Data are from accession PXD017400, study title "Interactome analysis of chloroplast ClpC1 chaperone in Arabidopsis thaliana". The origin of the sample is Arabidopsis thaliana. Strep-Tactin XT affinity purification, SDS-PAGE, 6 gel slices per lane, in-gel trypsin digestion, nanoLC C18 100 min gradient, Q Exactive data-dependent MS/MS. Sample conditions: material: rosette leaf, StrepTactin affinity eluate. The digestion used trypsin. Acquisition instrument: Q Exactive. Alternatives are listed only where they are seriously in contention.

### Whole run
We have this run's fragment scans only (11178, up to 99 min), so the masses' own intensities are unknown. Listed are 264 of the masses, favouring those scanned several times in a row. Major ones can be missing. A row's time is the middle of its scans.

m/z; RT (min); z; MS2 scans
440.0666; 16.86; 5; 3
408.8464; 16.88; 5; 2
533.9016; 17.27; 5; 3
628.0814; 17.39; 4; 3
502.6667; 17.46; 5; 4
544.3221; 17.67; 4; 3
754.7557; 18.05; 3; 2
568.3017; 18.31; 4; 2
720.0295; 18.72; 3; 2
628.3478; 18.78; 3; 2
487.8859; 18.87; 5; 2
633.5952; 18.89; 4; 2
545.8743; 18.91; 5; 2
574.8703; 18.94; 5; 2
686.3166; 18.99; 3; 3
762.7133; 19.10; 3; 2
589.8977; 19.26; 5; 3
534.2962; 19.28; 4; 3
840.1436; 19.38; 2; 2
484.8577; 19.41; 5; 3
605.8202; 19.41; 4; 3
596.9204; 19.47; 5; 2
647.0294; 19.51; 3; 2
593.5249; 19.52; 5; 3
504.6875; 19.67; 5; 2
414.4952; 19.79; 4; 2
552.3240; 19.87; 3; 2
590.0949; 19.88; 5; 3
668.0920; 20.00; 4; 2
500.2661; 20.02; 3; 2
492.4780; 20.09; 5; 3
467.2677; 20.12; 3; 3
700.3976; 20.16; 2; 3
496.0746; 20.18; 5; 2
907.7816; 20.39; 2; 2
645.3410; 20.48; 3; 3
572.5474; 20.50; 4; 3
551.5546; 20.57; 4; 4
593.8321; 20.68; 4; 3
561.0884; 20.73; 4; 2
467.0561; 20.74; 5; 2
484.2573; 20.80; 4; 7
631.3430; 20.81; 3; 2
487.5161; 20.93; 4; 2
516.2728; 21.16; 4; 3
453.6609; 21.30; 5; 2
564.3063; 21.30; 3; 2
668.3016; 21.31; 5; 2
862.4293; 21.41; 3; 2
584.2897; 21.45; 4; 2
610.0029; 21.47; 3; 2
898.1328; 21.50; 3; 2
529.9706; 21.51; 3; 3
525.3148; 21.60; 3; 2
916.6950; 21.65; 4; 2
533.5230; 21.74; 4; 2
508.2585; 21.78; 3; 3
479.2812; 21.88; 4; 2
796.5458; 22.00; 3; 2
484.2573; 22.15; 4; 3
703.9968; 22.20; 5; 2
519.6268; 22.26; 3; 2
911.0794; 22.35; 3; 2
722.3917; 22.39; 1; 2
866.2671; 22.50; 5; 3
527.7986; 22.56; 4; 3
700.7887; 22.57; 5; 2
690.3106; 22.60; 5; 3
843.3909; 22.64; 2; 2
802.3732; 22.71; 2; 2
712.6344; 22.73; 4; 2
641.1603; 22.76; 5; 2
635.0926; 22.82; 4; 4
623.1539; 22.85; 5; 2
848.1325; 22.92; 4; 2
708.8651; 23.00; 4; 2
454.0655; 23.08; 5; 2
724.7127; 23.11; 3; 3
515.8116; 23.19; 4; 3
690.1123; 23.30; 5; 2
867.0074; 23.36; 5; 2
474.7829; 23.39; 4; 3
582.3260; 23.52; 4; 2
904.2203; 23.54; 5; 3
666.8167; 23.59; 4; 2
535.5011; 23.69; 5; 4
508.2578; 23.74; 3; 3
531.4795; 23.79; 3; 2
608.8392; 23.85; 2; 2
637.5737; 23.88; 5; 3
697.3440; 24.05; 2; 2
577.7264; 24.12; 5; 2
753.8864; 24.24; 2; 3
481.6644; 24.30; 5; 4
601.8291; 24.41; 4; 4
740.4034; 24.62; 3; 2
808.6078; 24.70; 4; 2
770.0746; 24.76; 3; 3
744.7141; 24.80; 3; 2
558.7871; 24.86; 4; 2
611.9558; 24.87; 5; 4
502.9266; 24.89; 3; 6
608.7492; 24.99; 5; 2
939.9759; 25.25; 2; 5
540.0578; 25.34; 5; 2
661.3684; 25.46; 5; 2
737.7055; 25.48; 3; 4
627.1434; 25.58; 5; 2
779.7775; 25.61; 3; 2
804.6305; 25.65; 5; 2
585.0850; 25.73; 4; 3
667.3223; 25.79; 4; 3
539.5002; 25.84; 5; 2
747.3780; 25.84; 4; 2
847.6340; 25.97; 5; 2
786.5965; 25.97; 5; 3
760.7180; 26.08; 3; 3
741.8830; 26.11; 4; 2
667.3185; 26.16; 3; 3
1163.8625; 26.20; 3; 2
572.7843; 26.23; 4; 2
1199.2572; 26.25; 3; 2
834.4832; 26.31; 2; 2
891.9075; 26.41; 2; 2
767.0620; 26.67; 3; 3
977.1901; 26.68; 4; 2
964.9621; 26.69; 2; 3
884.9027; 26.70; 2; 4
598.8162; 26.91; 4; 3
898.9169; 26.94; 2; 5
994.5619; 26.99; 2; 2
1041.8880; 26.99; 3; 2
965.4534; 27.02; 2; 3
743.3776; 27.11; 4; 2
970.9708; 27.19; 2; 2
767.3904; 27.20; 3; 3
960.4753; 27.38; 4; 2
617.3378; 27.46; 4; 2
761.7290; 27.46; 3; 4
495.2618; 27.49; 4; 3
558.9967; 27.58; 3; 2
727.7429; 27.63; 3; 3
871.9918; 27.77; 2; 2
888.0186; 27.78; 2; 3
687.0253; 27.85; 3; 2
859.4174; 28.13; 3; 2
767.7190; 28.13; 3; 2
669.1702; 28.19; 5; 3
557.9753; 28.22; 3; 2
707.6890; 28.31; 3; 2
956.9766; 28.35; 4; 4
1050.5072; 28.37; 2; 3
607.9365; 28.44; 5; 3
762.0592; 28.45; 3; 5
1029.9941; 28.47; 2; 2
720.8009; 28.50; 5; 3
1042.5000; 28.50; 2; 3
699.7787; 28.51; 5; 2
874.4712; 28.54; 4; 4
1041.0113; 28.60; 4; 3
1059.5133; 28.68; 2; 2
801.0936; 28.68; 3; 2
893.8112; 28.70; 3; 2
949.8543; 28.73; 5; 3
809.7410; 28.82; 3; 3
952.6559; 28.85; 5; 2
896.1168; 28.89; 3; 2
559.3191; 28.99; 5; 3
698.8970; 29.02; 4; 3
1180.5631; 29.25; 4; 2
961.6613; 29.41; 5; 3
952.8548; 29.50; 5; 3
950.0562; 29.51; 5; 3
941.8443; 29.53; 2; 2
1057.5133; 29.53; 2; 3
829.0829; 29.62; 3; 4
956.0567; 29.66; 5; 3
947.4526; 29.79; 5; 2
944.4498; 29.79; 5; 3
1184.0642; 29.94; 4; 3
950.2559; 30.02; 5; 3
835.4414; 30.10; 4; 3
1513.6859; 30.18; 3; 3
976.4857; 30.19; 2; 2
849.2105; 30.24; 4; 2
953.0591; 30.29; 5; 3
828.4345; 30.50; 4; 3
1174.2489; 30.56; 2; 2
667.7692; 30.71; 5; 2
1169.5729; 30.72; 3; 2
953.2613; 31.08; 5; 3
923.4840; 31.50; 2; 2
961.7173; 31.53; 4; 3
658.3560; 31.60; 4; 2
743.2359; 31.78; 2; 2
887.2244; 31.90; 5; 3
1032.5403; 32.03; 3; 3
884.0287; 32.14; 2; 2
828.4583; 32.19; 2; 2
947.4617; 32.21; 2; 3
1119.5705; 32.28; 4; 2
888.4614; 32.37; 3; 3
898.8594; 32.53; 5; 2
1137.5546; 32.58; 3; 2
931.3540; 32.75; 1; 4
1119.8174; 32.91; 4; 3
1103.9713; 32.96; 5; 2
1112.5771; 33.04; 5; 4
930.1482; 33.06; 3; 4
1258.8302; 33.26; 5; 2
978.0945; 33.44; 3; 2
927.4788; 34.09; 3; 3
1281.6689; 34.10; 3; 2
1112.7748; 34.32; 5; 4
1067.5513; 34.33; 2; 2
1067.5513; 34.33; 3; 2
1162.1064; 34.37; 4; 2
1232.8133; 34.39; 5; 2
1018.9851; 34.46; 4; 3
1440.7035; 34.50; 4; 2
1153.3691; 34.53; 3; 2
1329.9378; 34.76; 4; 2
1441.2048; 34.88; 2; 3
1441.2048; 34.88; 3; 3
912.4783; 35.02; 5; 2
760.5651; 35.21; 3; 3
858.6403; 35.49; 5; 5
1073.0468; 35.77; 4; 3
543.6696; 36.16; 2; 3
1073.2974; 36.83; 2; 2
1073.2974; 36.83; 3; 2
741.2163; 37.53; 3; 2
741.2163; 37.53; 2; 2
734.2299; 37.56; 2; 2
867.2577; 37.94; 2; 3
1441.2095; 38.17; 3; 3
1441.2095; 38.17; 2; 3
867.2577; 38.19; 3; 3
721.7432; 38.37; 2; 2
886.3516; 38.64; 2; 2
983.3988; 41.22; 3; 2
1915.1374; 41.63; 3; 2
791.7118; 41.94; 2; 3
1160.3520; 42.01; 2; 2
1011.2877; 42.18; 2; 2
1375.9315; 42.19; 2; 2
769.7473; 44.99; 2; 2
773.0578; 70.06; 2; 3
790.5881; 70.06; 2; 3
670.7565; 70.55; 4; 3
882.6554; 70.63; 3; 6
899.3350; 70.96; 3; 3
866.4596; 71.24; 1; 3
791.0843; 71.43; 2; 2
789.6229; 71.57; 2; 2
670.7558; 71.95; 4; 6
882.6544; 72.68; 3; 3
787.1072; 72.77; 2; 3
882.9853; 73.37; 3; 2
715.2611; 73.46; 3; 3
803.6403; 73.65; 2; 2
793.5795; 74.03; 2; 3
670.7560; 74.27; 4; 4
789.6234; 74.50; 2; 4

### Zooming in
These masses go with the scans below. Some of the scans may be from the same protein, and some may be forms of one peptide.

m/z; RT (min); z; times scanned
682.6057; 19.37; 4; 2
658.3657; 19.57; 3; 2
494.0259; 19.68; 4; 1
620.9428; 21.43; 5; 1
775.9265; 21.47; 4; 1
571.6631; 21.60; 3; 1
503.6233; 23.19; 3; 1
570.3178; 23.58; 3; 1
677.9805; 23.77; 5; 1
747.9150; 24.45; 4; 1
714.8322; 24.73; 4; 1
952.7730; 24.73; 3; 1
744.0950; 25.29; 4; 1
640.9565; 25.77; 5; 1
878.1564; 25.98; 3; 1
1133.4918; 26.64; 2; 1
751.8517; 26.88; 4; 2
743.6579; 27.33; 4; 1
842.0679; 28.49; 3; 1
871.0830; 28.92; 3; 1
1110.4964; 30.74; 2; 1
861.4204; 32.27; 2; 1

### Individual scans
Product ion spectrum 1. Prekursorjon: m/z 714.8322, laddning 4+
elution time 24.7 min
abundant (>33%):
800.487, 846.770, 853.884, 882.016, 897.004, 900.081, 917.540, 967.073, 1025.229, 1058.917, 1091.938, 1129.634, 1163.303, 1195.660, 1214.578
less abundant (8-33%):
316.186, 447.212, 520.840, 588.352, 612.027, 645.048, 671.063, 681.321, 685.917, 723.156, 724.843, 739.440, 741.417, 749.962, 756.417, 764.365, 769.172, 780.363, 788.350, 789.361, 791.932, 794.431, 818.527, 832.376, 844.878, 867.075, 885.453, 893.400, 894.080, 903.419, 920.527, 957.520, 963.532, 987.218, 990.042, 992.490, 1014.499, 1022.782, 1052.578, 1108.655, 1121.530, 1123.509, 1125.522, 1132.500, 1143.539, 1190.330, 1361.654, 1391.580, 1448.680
Sequences that fit: {"SAPLSHNSQEVEESFAEEEFRHPTV": "99%"}
Marked peaks: y3 at 316.186, y11 2+ at 681.321, y12 2+ at 724.843, y6 at 756.417, y13-H2O 2+ at 780.363, y13 2+ at 789.361, y14-H2O 2+ at 844.878, y14 2+ at 853.884, y7 at 885.453, y23 3+ at 900.081, y15 2+ at 903.419, y8 at 1014.499, y19-H2O 2+ at 1123.509, y9-H2O at 1125.522, y19 2+ at 1132.500, y9 at 1143.539, y10 at 1214.578, y11 at 1361.654, y12 at 1448.680

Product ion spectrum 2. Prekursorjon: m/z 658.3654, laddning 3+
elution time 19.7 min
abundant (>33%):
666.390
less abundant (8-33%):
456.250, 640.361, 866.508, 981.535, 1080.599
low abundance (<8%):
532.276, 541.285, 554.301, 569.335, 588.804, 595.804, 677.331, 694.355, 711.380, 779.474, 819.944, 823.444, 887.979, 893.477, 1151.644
Sequences that fit: {"VVHTEQKAVDSLPLPRPS": "99%"}
Marked peaks: y4 at 456.250, b10 2+ at 554.301, y5 at 569.335, b11-H2O 2+ at 588.804, y12 2+ at 640.361, y6 at 666.390, b6-NH3 at 677.331, b6 at 694.355, y7 at 779.474, y8 at 866.508, y16 2+ at 887.979, b8 at 893.477, y9 at 981.535, y10 at 1080.599, y11 at 1151.644

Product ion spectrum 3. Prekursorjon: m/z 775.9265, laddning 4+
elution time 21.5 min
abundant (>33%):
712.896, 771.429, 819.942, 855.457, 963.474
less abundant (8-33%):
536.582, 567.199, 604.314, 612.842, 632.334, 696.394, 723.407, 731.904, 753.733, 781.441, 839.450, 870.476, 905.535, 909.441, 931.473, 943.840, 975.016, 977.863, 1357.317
Sequences that fit: {"VAVGSRVVHTEQKAVDSLPLPRPSSSEVR": "90%"}
Marked peaks: y11-NH3 2+ at 604.314, y11 2+ at 612.842, b12 2+ at 632.334, b13 2+ at 696.394, y13 2+ at 712.896, b14-NH3 2+ at 723.407, b14 2+ at 731.904, p-H2O 4+ at 771.429, b15 2+ at 781.441, y15 2+ at 819.942, y16 2+ at 855.457, b9 at 905.535, y18-NH3 2+ at 975.016

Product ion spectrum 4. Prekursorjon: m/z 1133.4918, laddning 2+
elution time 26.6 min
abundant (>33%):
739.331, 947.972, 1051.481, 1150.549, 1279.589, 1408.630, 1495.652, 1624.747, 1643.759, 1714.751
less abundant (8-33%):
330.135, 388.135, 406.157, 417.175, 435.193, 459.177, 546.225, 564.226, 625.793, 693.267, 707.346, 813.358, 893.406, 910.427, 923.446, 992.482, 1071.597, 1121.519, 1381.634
Sequences that fit: {"SAPLSHNSQEVEESFAEEEF": "90%"}
Marked peaks: internal-EEE at 388.135, y3-H2O at 406.157, b7 at 707.346, b14-H2O 2+ at 739.331, b15-NH3 2+ at 813.358, b10 at 1051.481, b11 at 1150.549, b12 at 1279.589, b13 at 1408.630, b14 at 1495.652

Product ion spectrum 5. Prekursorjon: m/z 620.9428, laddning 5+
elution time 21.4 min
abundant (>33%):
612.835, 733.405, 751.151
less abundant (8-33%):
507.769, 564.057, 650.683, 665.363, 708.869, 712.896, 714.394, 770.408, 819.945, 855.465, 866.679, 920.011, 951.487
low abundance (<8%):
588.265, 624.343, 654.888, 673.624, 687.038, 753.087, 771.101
Same neutral mass as scan 3, at another charge and at about the same time. Recurring here: scan 3's y11 2+, y13 2+, y15 2+ and y16 2+.
Sequences that fit: {"VAVGSRVVHTEQKAVDSLPLPRPSSSEVR": "60%"}
Marked peaks: y9 2+ at 507.769, y11 2+ at 612.835, y13 2+ at 712.896, y14 2+ at 770.408, y15 2+ at 819.945, y16 2+ at 855.465

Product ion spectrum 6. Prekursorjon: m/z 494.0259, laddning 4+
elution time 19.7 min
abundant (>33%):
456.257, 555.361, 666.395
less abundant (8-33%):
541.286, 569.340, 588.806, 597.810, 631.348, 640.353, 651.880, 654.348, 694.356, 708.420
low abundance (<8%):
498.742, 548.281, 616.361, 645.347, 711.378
Same neutral mass as scan 2, at another charge and at about the same time. The peaks in common include that scan's b6, y4, y5 and y6.
Sequences that fit: {"VVHTEQKAVDSLPLPRPS": "90%"}
Marked peaks: y4 at 456.257, b5-H2O at 548.281, y5 at 569.340, b11-H2O 2+ at 588.806, b11 2+ at 597.810, b12-H2O 2+ at 645.347, b12 2+ at 654.348, y6 at 666.395, b6 at 694.356

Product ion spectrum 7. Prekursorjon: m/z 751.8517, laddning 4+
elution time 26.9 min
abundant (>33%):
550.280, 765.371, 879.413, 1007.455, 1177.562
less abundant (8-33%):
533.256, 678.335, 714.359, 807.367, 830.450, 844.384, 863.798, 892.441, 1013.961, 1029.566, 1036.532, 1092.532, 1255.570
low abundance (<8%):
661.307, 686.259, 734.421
Sequences that fit: {"AVYECLRGGLDFTKDDENVNSQPFMR": "90%"}
Marked peaks: y4-NH3 at 533.256, y4 at 550.280, b6-H2O at 661.307, y5 at 678.335, y6 at 765.371, y7 at 879.413, b8 at 892.441, b18 2+ at 1013.961, y9 at 1092.532, b11 at 1177.562

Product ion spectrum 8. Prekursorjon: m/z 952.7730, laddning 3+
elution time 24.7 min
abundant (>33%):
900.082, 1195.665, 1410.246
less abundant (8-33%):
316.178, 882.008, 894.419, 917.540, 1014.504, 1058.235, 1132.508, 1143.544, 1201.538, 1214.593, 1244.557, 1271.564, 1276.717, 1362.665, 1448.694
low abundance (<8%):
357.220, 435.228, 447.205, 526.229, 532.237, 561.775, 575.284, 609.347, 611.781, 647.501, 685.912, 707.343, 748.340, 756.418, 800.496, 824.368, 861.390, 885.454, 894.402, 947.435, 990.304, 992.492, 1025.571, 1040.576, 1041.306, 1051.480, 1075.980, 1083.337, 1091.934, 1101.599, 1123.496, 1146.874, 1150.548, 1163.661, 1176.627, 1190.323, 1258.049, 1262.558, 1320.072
The same neutral mass as scan 1, in a different charge state and at about the same time. Shared peaks include that scan's y6, y7, y8, y9, y10, y12, y19 2+ and y23 3+.
Sequences that fit: {"SAPLSHNSQEVEESFAEEEFRHPTV": "99%"}
Marked peaks: y4-H2O at 435.228, b6-H2O at 575.284, y5 at 609.347, b7 at 707.343, b14 2+ at 748.340, y6 at 756.418, y7 at 885.454, y15-H2O 2+ at 894.419, y23 3+ at 900.082, y8 at 1014.504, b10 at 1051.480, y19-H2O 2+ at 1123.496, y19 2+ at 1132.508, y9 at 1143.544, b11 at 1150.548, y10 at 1214.593, y21 2+ at 1244.557, b12-NH3 at 1262.558, y12 at 1448.694

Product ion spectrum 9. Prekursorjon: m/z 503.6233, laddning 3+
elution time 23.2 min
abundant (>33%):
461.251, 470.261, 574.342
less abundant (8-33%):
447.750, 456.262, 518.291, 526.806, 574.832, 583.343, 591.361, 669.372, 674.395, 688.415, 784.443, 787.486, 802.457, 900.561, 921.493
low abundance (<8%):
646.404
Sequences that fit: {"QHVIIPNHILVPE": "99%"}
Marked peaks: b4-NH3 at 461.251, b8 2+ at 470.261, b9-NH3 2+ at 518.291, b9 2+ at 526.806, b10-NH3 2+ at 574.832, b10 2+ at 583.343, b5 at 591.361, internal-PNHILV at 674.395, b6 at 688.415, b7-H2O at 784.443, b7 at 802.457

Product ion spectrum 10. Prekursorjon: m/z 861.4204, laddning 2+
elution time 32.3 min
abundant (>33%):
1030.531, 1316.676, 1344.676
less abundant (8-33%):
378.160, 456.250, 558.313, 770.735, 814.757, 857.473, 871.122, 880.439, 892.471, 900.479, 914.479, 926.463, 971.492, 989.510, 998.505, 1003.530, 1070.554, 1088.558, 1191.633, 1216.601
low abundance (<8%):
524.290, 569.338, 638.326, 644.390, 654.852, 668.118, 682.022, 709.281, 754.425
Sequences that fit: {"DALRLPSFMGQQPFD": "90%"}
Marked peaks: y3 at 378.160, b4 at 456.250, b5 at 569.338, b8 at 900.479, b10-H2O at 1070.554, b10 at 1088.558, b11 at 1216.601, b12 at 1344.676

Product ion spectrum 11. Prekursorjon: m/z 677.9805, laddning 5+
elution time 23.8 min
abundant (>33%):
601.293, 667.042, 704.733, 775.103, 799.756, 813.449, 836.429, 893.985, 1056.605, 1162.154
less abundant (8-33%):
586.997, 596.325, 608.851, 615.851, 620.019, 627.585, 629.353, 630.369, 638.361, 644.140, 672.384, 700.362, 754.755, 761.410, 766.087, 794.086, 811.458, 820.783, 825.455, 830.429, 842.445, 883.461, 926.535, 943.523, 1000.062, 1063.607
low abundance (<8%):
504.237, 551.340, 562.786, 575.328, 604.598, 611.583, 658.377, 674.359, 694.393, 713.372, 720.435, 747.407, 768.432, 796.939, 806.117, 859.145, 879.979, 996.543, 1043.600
Sequences that fit: {"LQRQLEDLQIQRQHVIIPNHILVPEAER": "99%"}
Marked peaks: y4 at 504.237, internal-PNHIL at 575.328, b14 3+ at 596.325, y5 at 601.293, b15 3+ at 629.353, b16 3+ at 667.042, y12 2+ at 694.393, y6 at 700.362, b17 3+ at 704.733, y19 3+ at 754.755, b6 at 768.432, b19 3+ at 775.103, y7 at 813.449, b20 3+ at 820.783, b13 2+ at 825.455, b7 at 883.461, b14 2+ at 893.985, y8 at 926.535, b15 2+ at 943.523, b8 at 996.543, b16 2+ at 1000.062, b17 2+ at 1056.605, b19 2+ at 1162.154

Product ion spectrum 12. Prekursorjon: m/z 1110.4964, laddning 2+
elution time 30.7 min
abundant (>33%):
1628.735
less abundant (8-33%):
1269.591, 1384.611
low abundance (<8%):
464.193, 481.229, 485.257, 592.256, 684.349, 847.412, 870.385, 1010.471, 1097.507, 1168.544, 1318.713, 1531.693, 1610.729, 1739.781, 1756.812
Sequences that fit: {"FMGQQPFDTASYYAQFYR": "99%"}
Marked peaks: b4 at 464.193, y3 at 485.257, b5 at 592.256, y5 at 684.349, y6 at 847.412, y14-NH3 2+ at 870.385, y7 at 1010.471, y8 at 1097.507, y9 at 1168.544, y10 at 1269.591, y11 at 1384.611, y12 at 1531.693, y13-H2O at 1610.729, y13 at 1628.735, y14-NH3 at 1739.781, y14 at 1756.812

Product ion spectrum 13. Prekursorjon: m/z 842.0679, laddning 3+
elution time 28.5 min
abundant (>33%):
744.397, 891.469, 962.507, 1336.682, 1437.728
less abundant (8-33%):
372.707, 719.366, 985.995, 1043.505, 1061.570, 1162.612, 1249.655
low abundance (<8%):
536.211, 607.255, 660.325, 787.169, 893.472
Sequences that fit: {"FGSFDADFSITSSTVAFPQSEKR": "90%"}
Marked peaks: y6 2+ at 372.707, b5-H2O at 536.211, b6-H2O at 607.255, y12-NH3 2+ at 660.325, y13 2+ at 719.366, y6 at 744.397, y7 at 891.469, y8 at 962.507, y18 2+ at 985.995, y19 2+ at 1043.505, y9 at 1061.570, y10 at 1162.612, y11 at 1249.655, y12 at 1336.682, y13 at 1437.728

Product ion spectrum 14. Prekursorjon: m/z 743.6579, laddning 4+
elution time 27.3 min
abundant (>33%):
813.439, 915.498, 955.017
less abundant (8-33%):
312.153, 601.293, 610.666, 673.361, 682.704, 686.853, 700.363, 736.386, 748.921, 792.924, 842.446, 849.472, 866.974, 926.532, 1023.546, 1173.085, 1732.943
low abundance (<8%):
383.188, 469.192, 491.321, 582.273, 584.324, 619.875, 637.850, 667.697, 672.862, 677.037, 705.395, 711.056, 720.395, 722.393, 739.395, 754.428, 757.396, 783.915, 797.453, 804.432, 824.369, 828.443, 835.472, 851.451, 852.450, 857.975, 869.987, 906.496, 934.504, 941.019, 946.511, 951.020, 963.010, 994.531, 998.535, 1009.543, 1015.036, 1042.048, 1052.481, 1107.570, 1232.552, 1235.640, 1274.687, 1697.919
Compared with scan 11, this peptide measures about 414.26 Da lighter. Recurring here: that scan's y5, y6, y7 and y8. Moved by the same mass, divided by the ion's charge: scan 11's b7 to 469.192 (b4 here), b8 to 582.273 (b5 here), b14 2+ to 686.853 (b11 2+ here), b15 2+ to 736.386 (b12 2+ here), b16 2+ to 792.924 (b13 2+ here).
Sequences that fit: {"(-17.03)-QLEDLQIQRQHVIIPNHILVPEAER": "99%"}
Marked peaks: b4 at 469.192, b5 at 582.273, y5 at 601.293, y11 2+ at 637.850, b17 3+ at 682.704, b11 2+ at 686.853, y6 at 700.363, b18 3+ at 720.395, b12 2+ at 736.386, p-NH3 4+ at 739.395, b13-H2O 2+ at 783.915, b13 2+ at 792.924, y20 3+ at 797.453, y7 at 813.439, b14 2+ at 849.472, y8 at 926.532, b16-NH3 2+ at 946.511, b16 2+ at 955.017, b17-NH3 2+ at 1015.036, b17 2+ at 1023.546, b9 at 1107.570, b10 at 1235.640, y11 at 1274.687, b14 at 1697.919

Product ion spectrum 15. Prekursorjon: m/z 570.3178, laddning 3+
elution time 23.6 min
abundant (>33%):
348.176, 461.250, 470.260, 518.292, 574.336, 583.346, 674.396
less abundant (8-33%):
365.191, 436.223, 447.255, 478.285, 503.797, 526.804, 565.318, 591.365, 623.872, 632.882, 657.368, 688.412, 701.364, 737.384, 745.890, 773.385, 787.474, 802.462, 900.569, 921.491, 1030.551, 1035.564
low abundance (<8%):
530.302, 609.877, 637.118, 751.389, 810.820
Against scan 9, the neutral mass is about 200.08 Da heavier. The peaks in common include scan 9's b5, b6, b7, b8 2+, b9 2+ and b10 2+.
Sequences that fit: {"QHVIIPNHILVPEAE": "99%"}
Marked peaks: b3 at 365.191, b4-NH3 at 461.250, b8 2+ at 470.260, b4 at 478.285, b9-NH3 2+ at 518.292, b9 2+ at 526.804, b5-NH3 at 574.336, b10 2+ at 583.346, b5 at 591.365, b11-H2O 2+ at 623.872, b11 2+ at 632.882, internal-PNHILV at 674.396, b6 at 688.412, b7 at 802.462, b8-H2O at 921.491, b9-NH3 at 1035.564

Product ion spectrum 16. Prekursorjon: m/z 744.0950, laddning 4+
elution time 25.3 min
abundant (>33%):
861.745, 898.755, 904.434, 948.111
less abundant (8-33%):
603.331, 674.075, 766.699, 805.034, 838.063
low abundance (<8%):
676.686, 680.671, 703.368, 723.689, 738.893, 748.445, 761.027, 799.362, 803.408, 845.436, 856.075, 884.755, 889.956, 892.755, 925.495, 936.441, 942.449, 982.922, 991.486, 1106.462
Sequences that fit: {"MMQAVDEERYDEAAEWRDKLGQFR": "99%"}
Marked peaks: y9 2+ at 603.331, y16 3+ at 680.671, y11 2+ at 703.368, y17 3+ at 723.689, y12 2+ at 738.893, y6 at 748.445, y18 3+ at 766.699, y13 2+ at 803.408, y19 3+ at 805.034, y20 3+ at 838.063, y21 3+ at 861.745, y22 3+ at 904.434, y15 2+ at 942.449, y23 3+ at 948.111

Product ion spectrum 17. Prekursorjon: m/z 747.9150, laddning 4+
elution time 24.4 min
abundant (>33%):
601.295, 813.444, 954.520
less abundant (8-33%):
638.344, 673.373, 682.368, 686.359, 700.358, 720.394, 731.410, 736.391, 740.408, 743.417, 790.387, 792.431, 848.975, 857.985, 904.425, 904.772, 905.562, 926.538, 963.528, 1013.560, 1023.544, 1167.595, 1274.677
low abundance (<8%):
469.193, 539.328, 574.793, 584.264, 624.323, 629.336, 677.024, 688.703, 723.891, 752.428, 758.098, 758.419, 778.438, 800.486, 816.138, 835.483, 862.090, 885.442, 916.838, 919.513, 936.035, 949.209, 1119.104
Compared with scan 14, this peptide measures about 17.03 Da heavier. Recurring here: that scan's y5, y6, y7, y8 and y11. Shifted by that mass, divided by the ion's charge: that scan's b14 2+ to 857.985, b16 2+ to 963.528.
Sequences that fit: {"QLEDLQIQRQHVIIPNHILVPEAER": "90%"}
Marked peaks: b4-NH3 at 469.193, y5-NH3 at 584.264, y5 at 601.295, y11-NH3 2+ at 629.336, b11-H2O 2+ at 686.359, y6 at 700.358, b12-NH3 2+ at 736.391, p-H2O 4+ at 743.417, b13-H2O 2+ at 792.431, y7 at 813.444, b14-H2O 2+ at 848.975, b14 2+ at 857.985, y8 at 926.538, b16-H2O 2+ at 954.520, b16 2+ at 963.528, b17-NH3 2+ at 1023.544, y11 at 1274.677

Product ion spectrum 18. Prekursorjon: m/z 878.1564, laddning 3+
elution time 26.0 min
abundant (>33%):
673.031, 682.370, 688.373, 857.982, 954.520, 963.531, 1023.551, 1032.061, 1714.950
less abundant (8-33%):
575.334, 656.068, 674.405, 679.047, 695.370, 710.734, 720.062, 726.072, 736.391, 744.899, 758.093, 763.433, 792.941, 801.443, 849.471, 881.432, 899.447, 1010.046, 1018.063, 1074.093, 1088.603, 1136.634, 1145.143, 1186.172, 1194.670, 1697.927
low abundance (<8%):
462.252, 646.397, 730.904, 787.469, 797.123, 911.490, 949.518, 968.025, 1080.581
Relative to scan 9, the neutral mass is about 1123.60 Da heavier. Shifted by that mass, divided by the ion's charge: that scan's b5 to 1714.950 (b14 here), b8 2+ to 1032.061 (b17 2+ here), b9 2+ to 1088.603 (b18 2+ here), b10 2+ to 1145.143 (b19 2+ here).
Sequences that fit: {"QLEDLQIQRQHVIIPNHILVPE": "90%"}
Marked peaks: internal-PNHIL at 575.334, b11 2+ at 695.370, b12-NH3 2+ at 736.391, b12 2+ at 744.899, b13 2+ at 801.443, b14-NH3 2+ at 849.471, b14 2+ at 857.982, b16-H2O 2+ at 954.520, b16 2+ at 963.531, b17-NH3 2+ at 1023.551, b17 2+ at 1032.061, b18 2+ at 1088.603, b19-NH3 2+ at 1136.634, b19 2+ at 1145.143, b20-NH3 2+ at 1186.172, b20 2+ at 1194.670, b14-NH3 at 1697.927, b14 at 1714.950

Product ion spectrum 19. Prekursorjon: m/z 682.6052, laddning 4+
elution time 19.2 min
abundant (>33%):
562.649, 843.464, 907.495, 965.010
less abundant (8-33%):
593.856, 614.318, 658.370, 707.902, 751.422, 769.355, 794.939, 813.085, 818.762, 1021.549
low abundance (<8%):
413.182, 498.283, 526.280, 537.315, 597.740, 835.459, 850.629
Sequences that fit: {"SSVPSNNIDGAPSSVELSKNRVAVGSR": "90%"}
Marked peaks: y10 2+ at 537.315, y16 3+ at 562.649, y11 2+ at 593.856, y24 4+ at 614.318, y12 2+ at 658.370, y13 2+ at 707.902, y14 2+ at 751.422, y15 2+ at 794.939, y24 3+ at 818.762, y16 2+ at 843.464, y18 2+ at 907.495, y19 2+ at 965.010, y20 2+ at 1021.549

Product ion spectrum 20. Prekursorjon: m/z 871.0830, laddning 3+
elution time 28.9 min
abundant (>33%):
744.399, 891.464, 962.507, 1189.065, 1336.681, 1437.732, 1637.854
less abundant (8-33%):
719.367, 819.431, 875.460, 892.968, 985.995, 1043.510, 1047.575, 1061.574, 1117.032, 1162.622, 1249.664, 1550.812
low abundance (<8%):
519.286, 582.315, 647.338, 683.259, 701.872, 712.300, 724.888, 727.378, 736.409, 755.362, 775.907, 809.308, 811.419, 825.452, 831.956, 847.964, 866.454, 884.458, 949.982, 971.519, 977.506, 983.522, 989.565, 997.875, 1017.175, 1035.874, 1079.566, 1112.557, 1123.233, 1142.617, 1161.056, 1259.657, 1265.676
Relative to scan 13, this peptide measures about 87.05 Da heavier. Shared peaks include scan 13's y9, y10, y11, y12, y13, y13 2+, y18 2+ and y19 2+.
Sequences that fit: {"SFGSFDADFSITSSTVAFPQSEKR": "99%"}
Marked peaks: y4 at 519.286, y5 at 647.338, b7 at 712.300, y13 2+ at 719.367, y6-NH3 at 727.378, y6 at 744.399, y14 2+ at 775.907, b8-H2O at 809.308, y15 2+ at 819.431, y16-NH3 2+ at 884.458, y7 at 891.464, y16 2+ at 892.968, y8 at 962.507, y18 2+ at 985.995, y19 2+ at 1043.510, y9 at 1061.574, y20 2+ at 1117.032, y10 at 1162.622, y22 2+ at 1189.065, y11 at 1249.664, y12 at 1336.681, y13 at 1437.732, y14 at 1550.812, y15 at 1637.854

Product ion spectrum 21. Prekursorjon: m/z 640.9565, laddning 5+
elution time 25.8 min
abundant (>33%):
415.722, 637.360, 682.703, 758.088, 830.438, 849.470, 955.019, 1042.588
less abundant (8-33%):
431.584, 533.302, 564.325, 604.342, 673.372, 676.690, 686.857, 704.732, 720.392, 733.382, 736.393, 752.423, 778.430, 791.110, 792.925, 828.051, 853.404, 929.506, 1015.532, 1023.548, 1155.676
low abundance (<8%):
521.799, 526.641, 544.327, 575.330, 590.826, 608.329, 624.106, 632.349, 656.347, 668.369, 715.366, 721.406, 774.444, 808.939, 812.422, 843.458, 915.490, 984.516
Relative to scan 14, this peptide measures about 229.14 Da heavier. Recurring here: scan 14's b11 2+, b12 2+, b13 2+, b14 2+, b16 2+, b17 2+, b17 3+ and b18 3+. Moved by the same mass, divided by the ion's charge: that scan's y5 to 830.438 (y7 here), y6 to 929.506 (y8 here), y7 to 1042.588 (y9 here), y8 to 1155.676 (y10 here), y11 2+ to 752.423 (y13 2+ here).
Sequences that fit: {"(-17.03)-QLEDLQIQRQHVIIPNHILVPEAERTK": "90%"}
Marked peaks: y7 2+ at 415.722, y11 3+ at 431.584, y9 2+ at 521.799, y4 at 533.302, internal-PNHIL at 575.330, y5 at 604.342, p-H2O 5+ at 637.360, b17 3+ at 682.703, b11 2+ at 686.857, y6-H2O at 715.366, b18 3+ at 720.392, y6 at 733.382, b12 2+ at 736.393, y13 2+ at 752.423, b19 3+ at 758.088, b20 3+ at 791.110, b13 2+ at 792.925, y7-H2O at 812.422, y7 at 830.438, b14 2+ at 849.470, y8 at 929.506, b16 2+ at 955.019, b17 2+ at 1023.548, y9 at 1042.588, y10 at 1155.676

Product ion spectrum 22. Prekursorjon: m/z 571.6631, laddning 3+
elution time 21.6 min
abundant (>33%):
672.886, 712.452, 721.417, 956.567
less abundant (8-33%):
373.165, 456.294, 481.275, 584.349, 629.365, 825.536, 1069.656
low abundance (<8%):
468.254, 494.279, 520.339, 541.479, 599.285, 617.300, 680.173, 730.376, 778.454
Sequences that fit: {"SALPSSTIMIKQPIAR": "99%"}
Marked peaks: y4 at 456.294, y13 3+ at 481.275, y5 at 584.349, internal-PSSTIM at 617.300, y11 2+ at 629.365, y12 2+ at 672.886, y6 at 712.452, y13 2+ at 721.417, y7 at 825.536, y8 at 956.567, y9 at 1069.656

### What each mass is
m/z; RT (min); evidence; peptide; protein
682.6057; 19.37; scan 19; SSVPSNNIDGAPSSVELSKNRVAVGSR; Flocculation protein (DUF1296) (Q0WUY5)
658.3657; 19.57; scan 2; VVHTEQKAVDSLPLPRPS; Flocculation protein (DUF1296) (Q0WUY5)
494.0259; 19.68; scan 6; VVHTEQKAVDSLPLPRPS; Flocculation protein (DUF1296) (Q0WUY5)
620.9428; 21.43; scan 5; VAVGSRVVHTEQKAVDSLPLPRPSSSEVR (uncertain); Flocculation protein (DUF1296) (Q0WUY5), if the peptide is right
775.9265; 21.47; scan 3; VAVGSRVVHTEQKAVDSLPLPRPSSSEVR; Flocculation protein (DUF1296) (Q0WUY5)
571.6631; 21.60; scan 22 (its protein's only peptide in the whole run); SALPSSTIMIKQPIAR; CLPR4 (rests on one peptide)
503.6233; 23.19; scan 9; QHVIIPNHILVPE; Flocculation protein (DUF1296) (Q0WUY5)
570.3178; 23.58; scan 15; QHVIIPNHILVPEAE; Flocculation protein (DUF1296) (Q0WUY5)
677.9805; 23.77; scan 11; LQRQLEDLQIQRQHVIIPNHILVPEAER; Flocculation protein (DUF1296) (Q0WUY5)
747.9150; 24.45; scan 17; QLEDLQIQRQHVIIPNHILVPEAER; Flocculation protein (DUF1296) (Q0WUY5)
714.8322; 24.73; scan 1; SAPLSHNSQEVEESFAEEEFRHPTV; Flocculation protein (DUF1296) (Q0WUY5)
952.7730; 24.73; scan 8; SAPLSHNSQEVEESFAEEEFRHPTV; Flocculation protein (DUF1296) (Q0WUY5)
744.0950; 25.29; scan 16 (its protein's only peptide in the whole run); MMQAVDEERYDEAAEWRDKLGQFR; BBD1 (rests on one peptide)
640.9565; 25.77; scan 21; (-17.03)-QLEDLQIQRQHVIIPNHILVPEAERTK; Flocculation protein (DUF1296) (Q0WUY5)
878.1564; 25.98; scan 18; QLEDLQIQRQHVIIPNHILVPE; Flocculation protein (DUF1296) (Q0WUY5)
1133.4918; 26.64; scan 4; SAPLSHNSQEVEESFAEEEF; Flocculation protein (DUF1296) (Q0WUY5)
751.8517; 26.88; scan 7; AVYECLRGGLDFTKDDENVNSQPFMR; rbcL
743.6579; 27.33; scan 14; (-17.03)-QLEDLQIQRQHVIIPNHILVPEAER; Flocculation protein (DUF1296) (Q0WUY5)
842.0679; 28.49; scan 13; FGSFDADFSITSSTVAFPQSEKR; Flocculation protein (DUF1296) (Q0WUY5)
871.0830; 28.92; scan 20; SFGSFDADFSITSSTVAFPQSEKR; Flocculation protein (DUF1296) (Q0WUY5)
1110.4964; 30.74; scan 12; FMGQQPFDTASYYAQFYR; Flocculation protein (DUF1296) (Q0WUY5)
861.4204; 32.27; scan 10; DALRLPSFMGQQPFD; Flocculation protein (DUF1296) (Q0WUY5)

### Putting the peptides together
- Scans 1, 2, 3, 4, 6, 8, 9, 10, 11, 12, 13, 14, 15, 17, 18, 19, 20 and 21: 15 peptides of Flocculation protein (DUF1296) (At3g07660, Q0WUY5). These scans cover residues 181-230, 355-384, 386-434 and 520-544 of its 841 residues. Scan 5 may belong here too.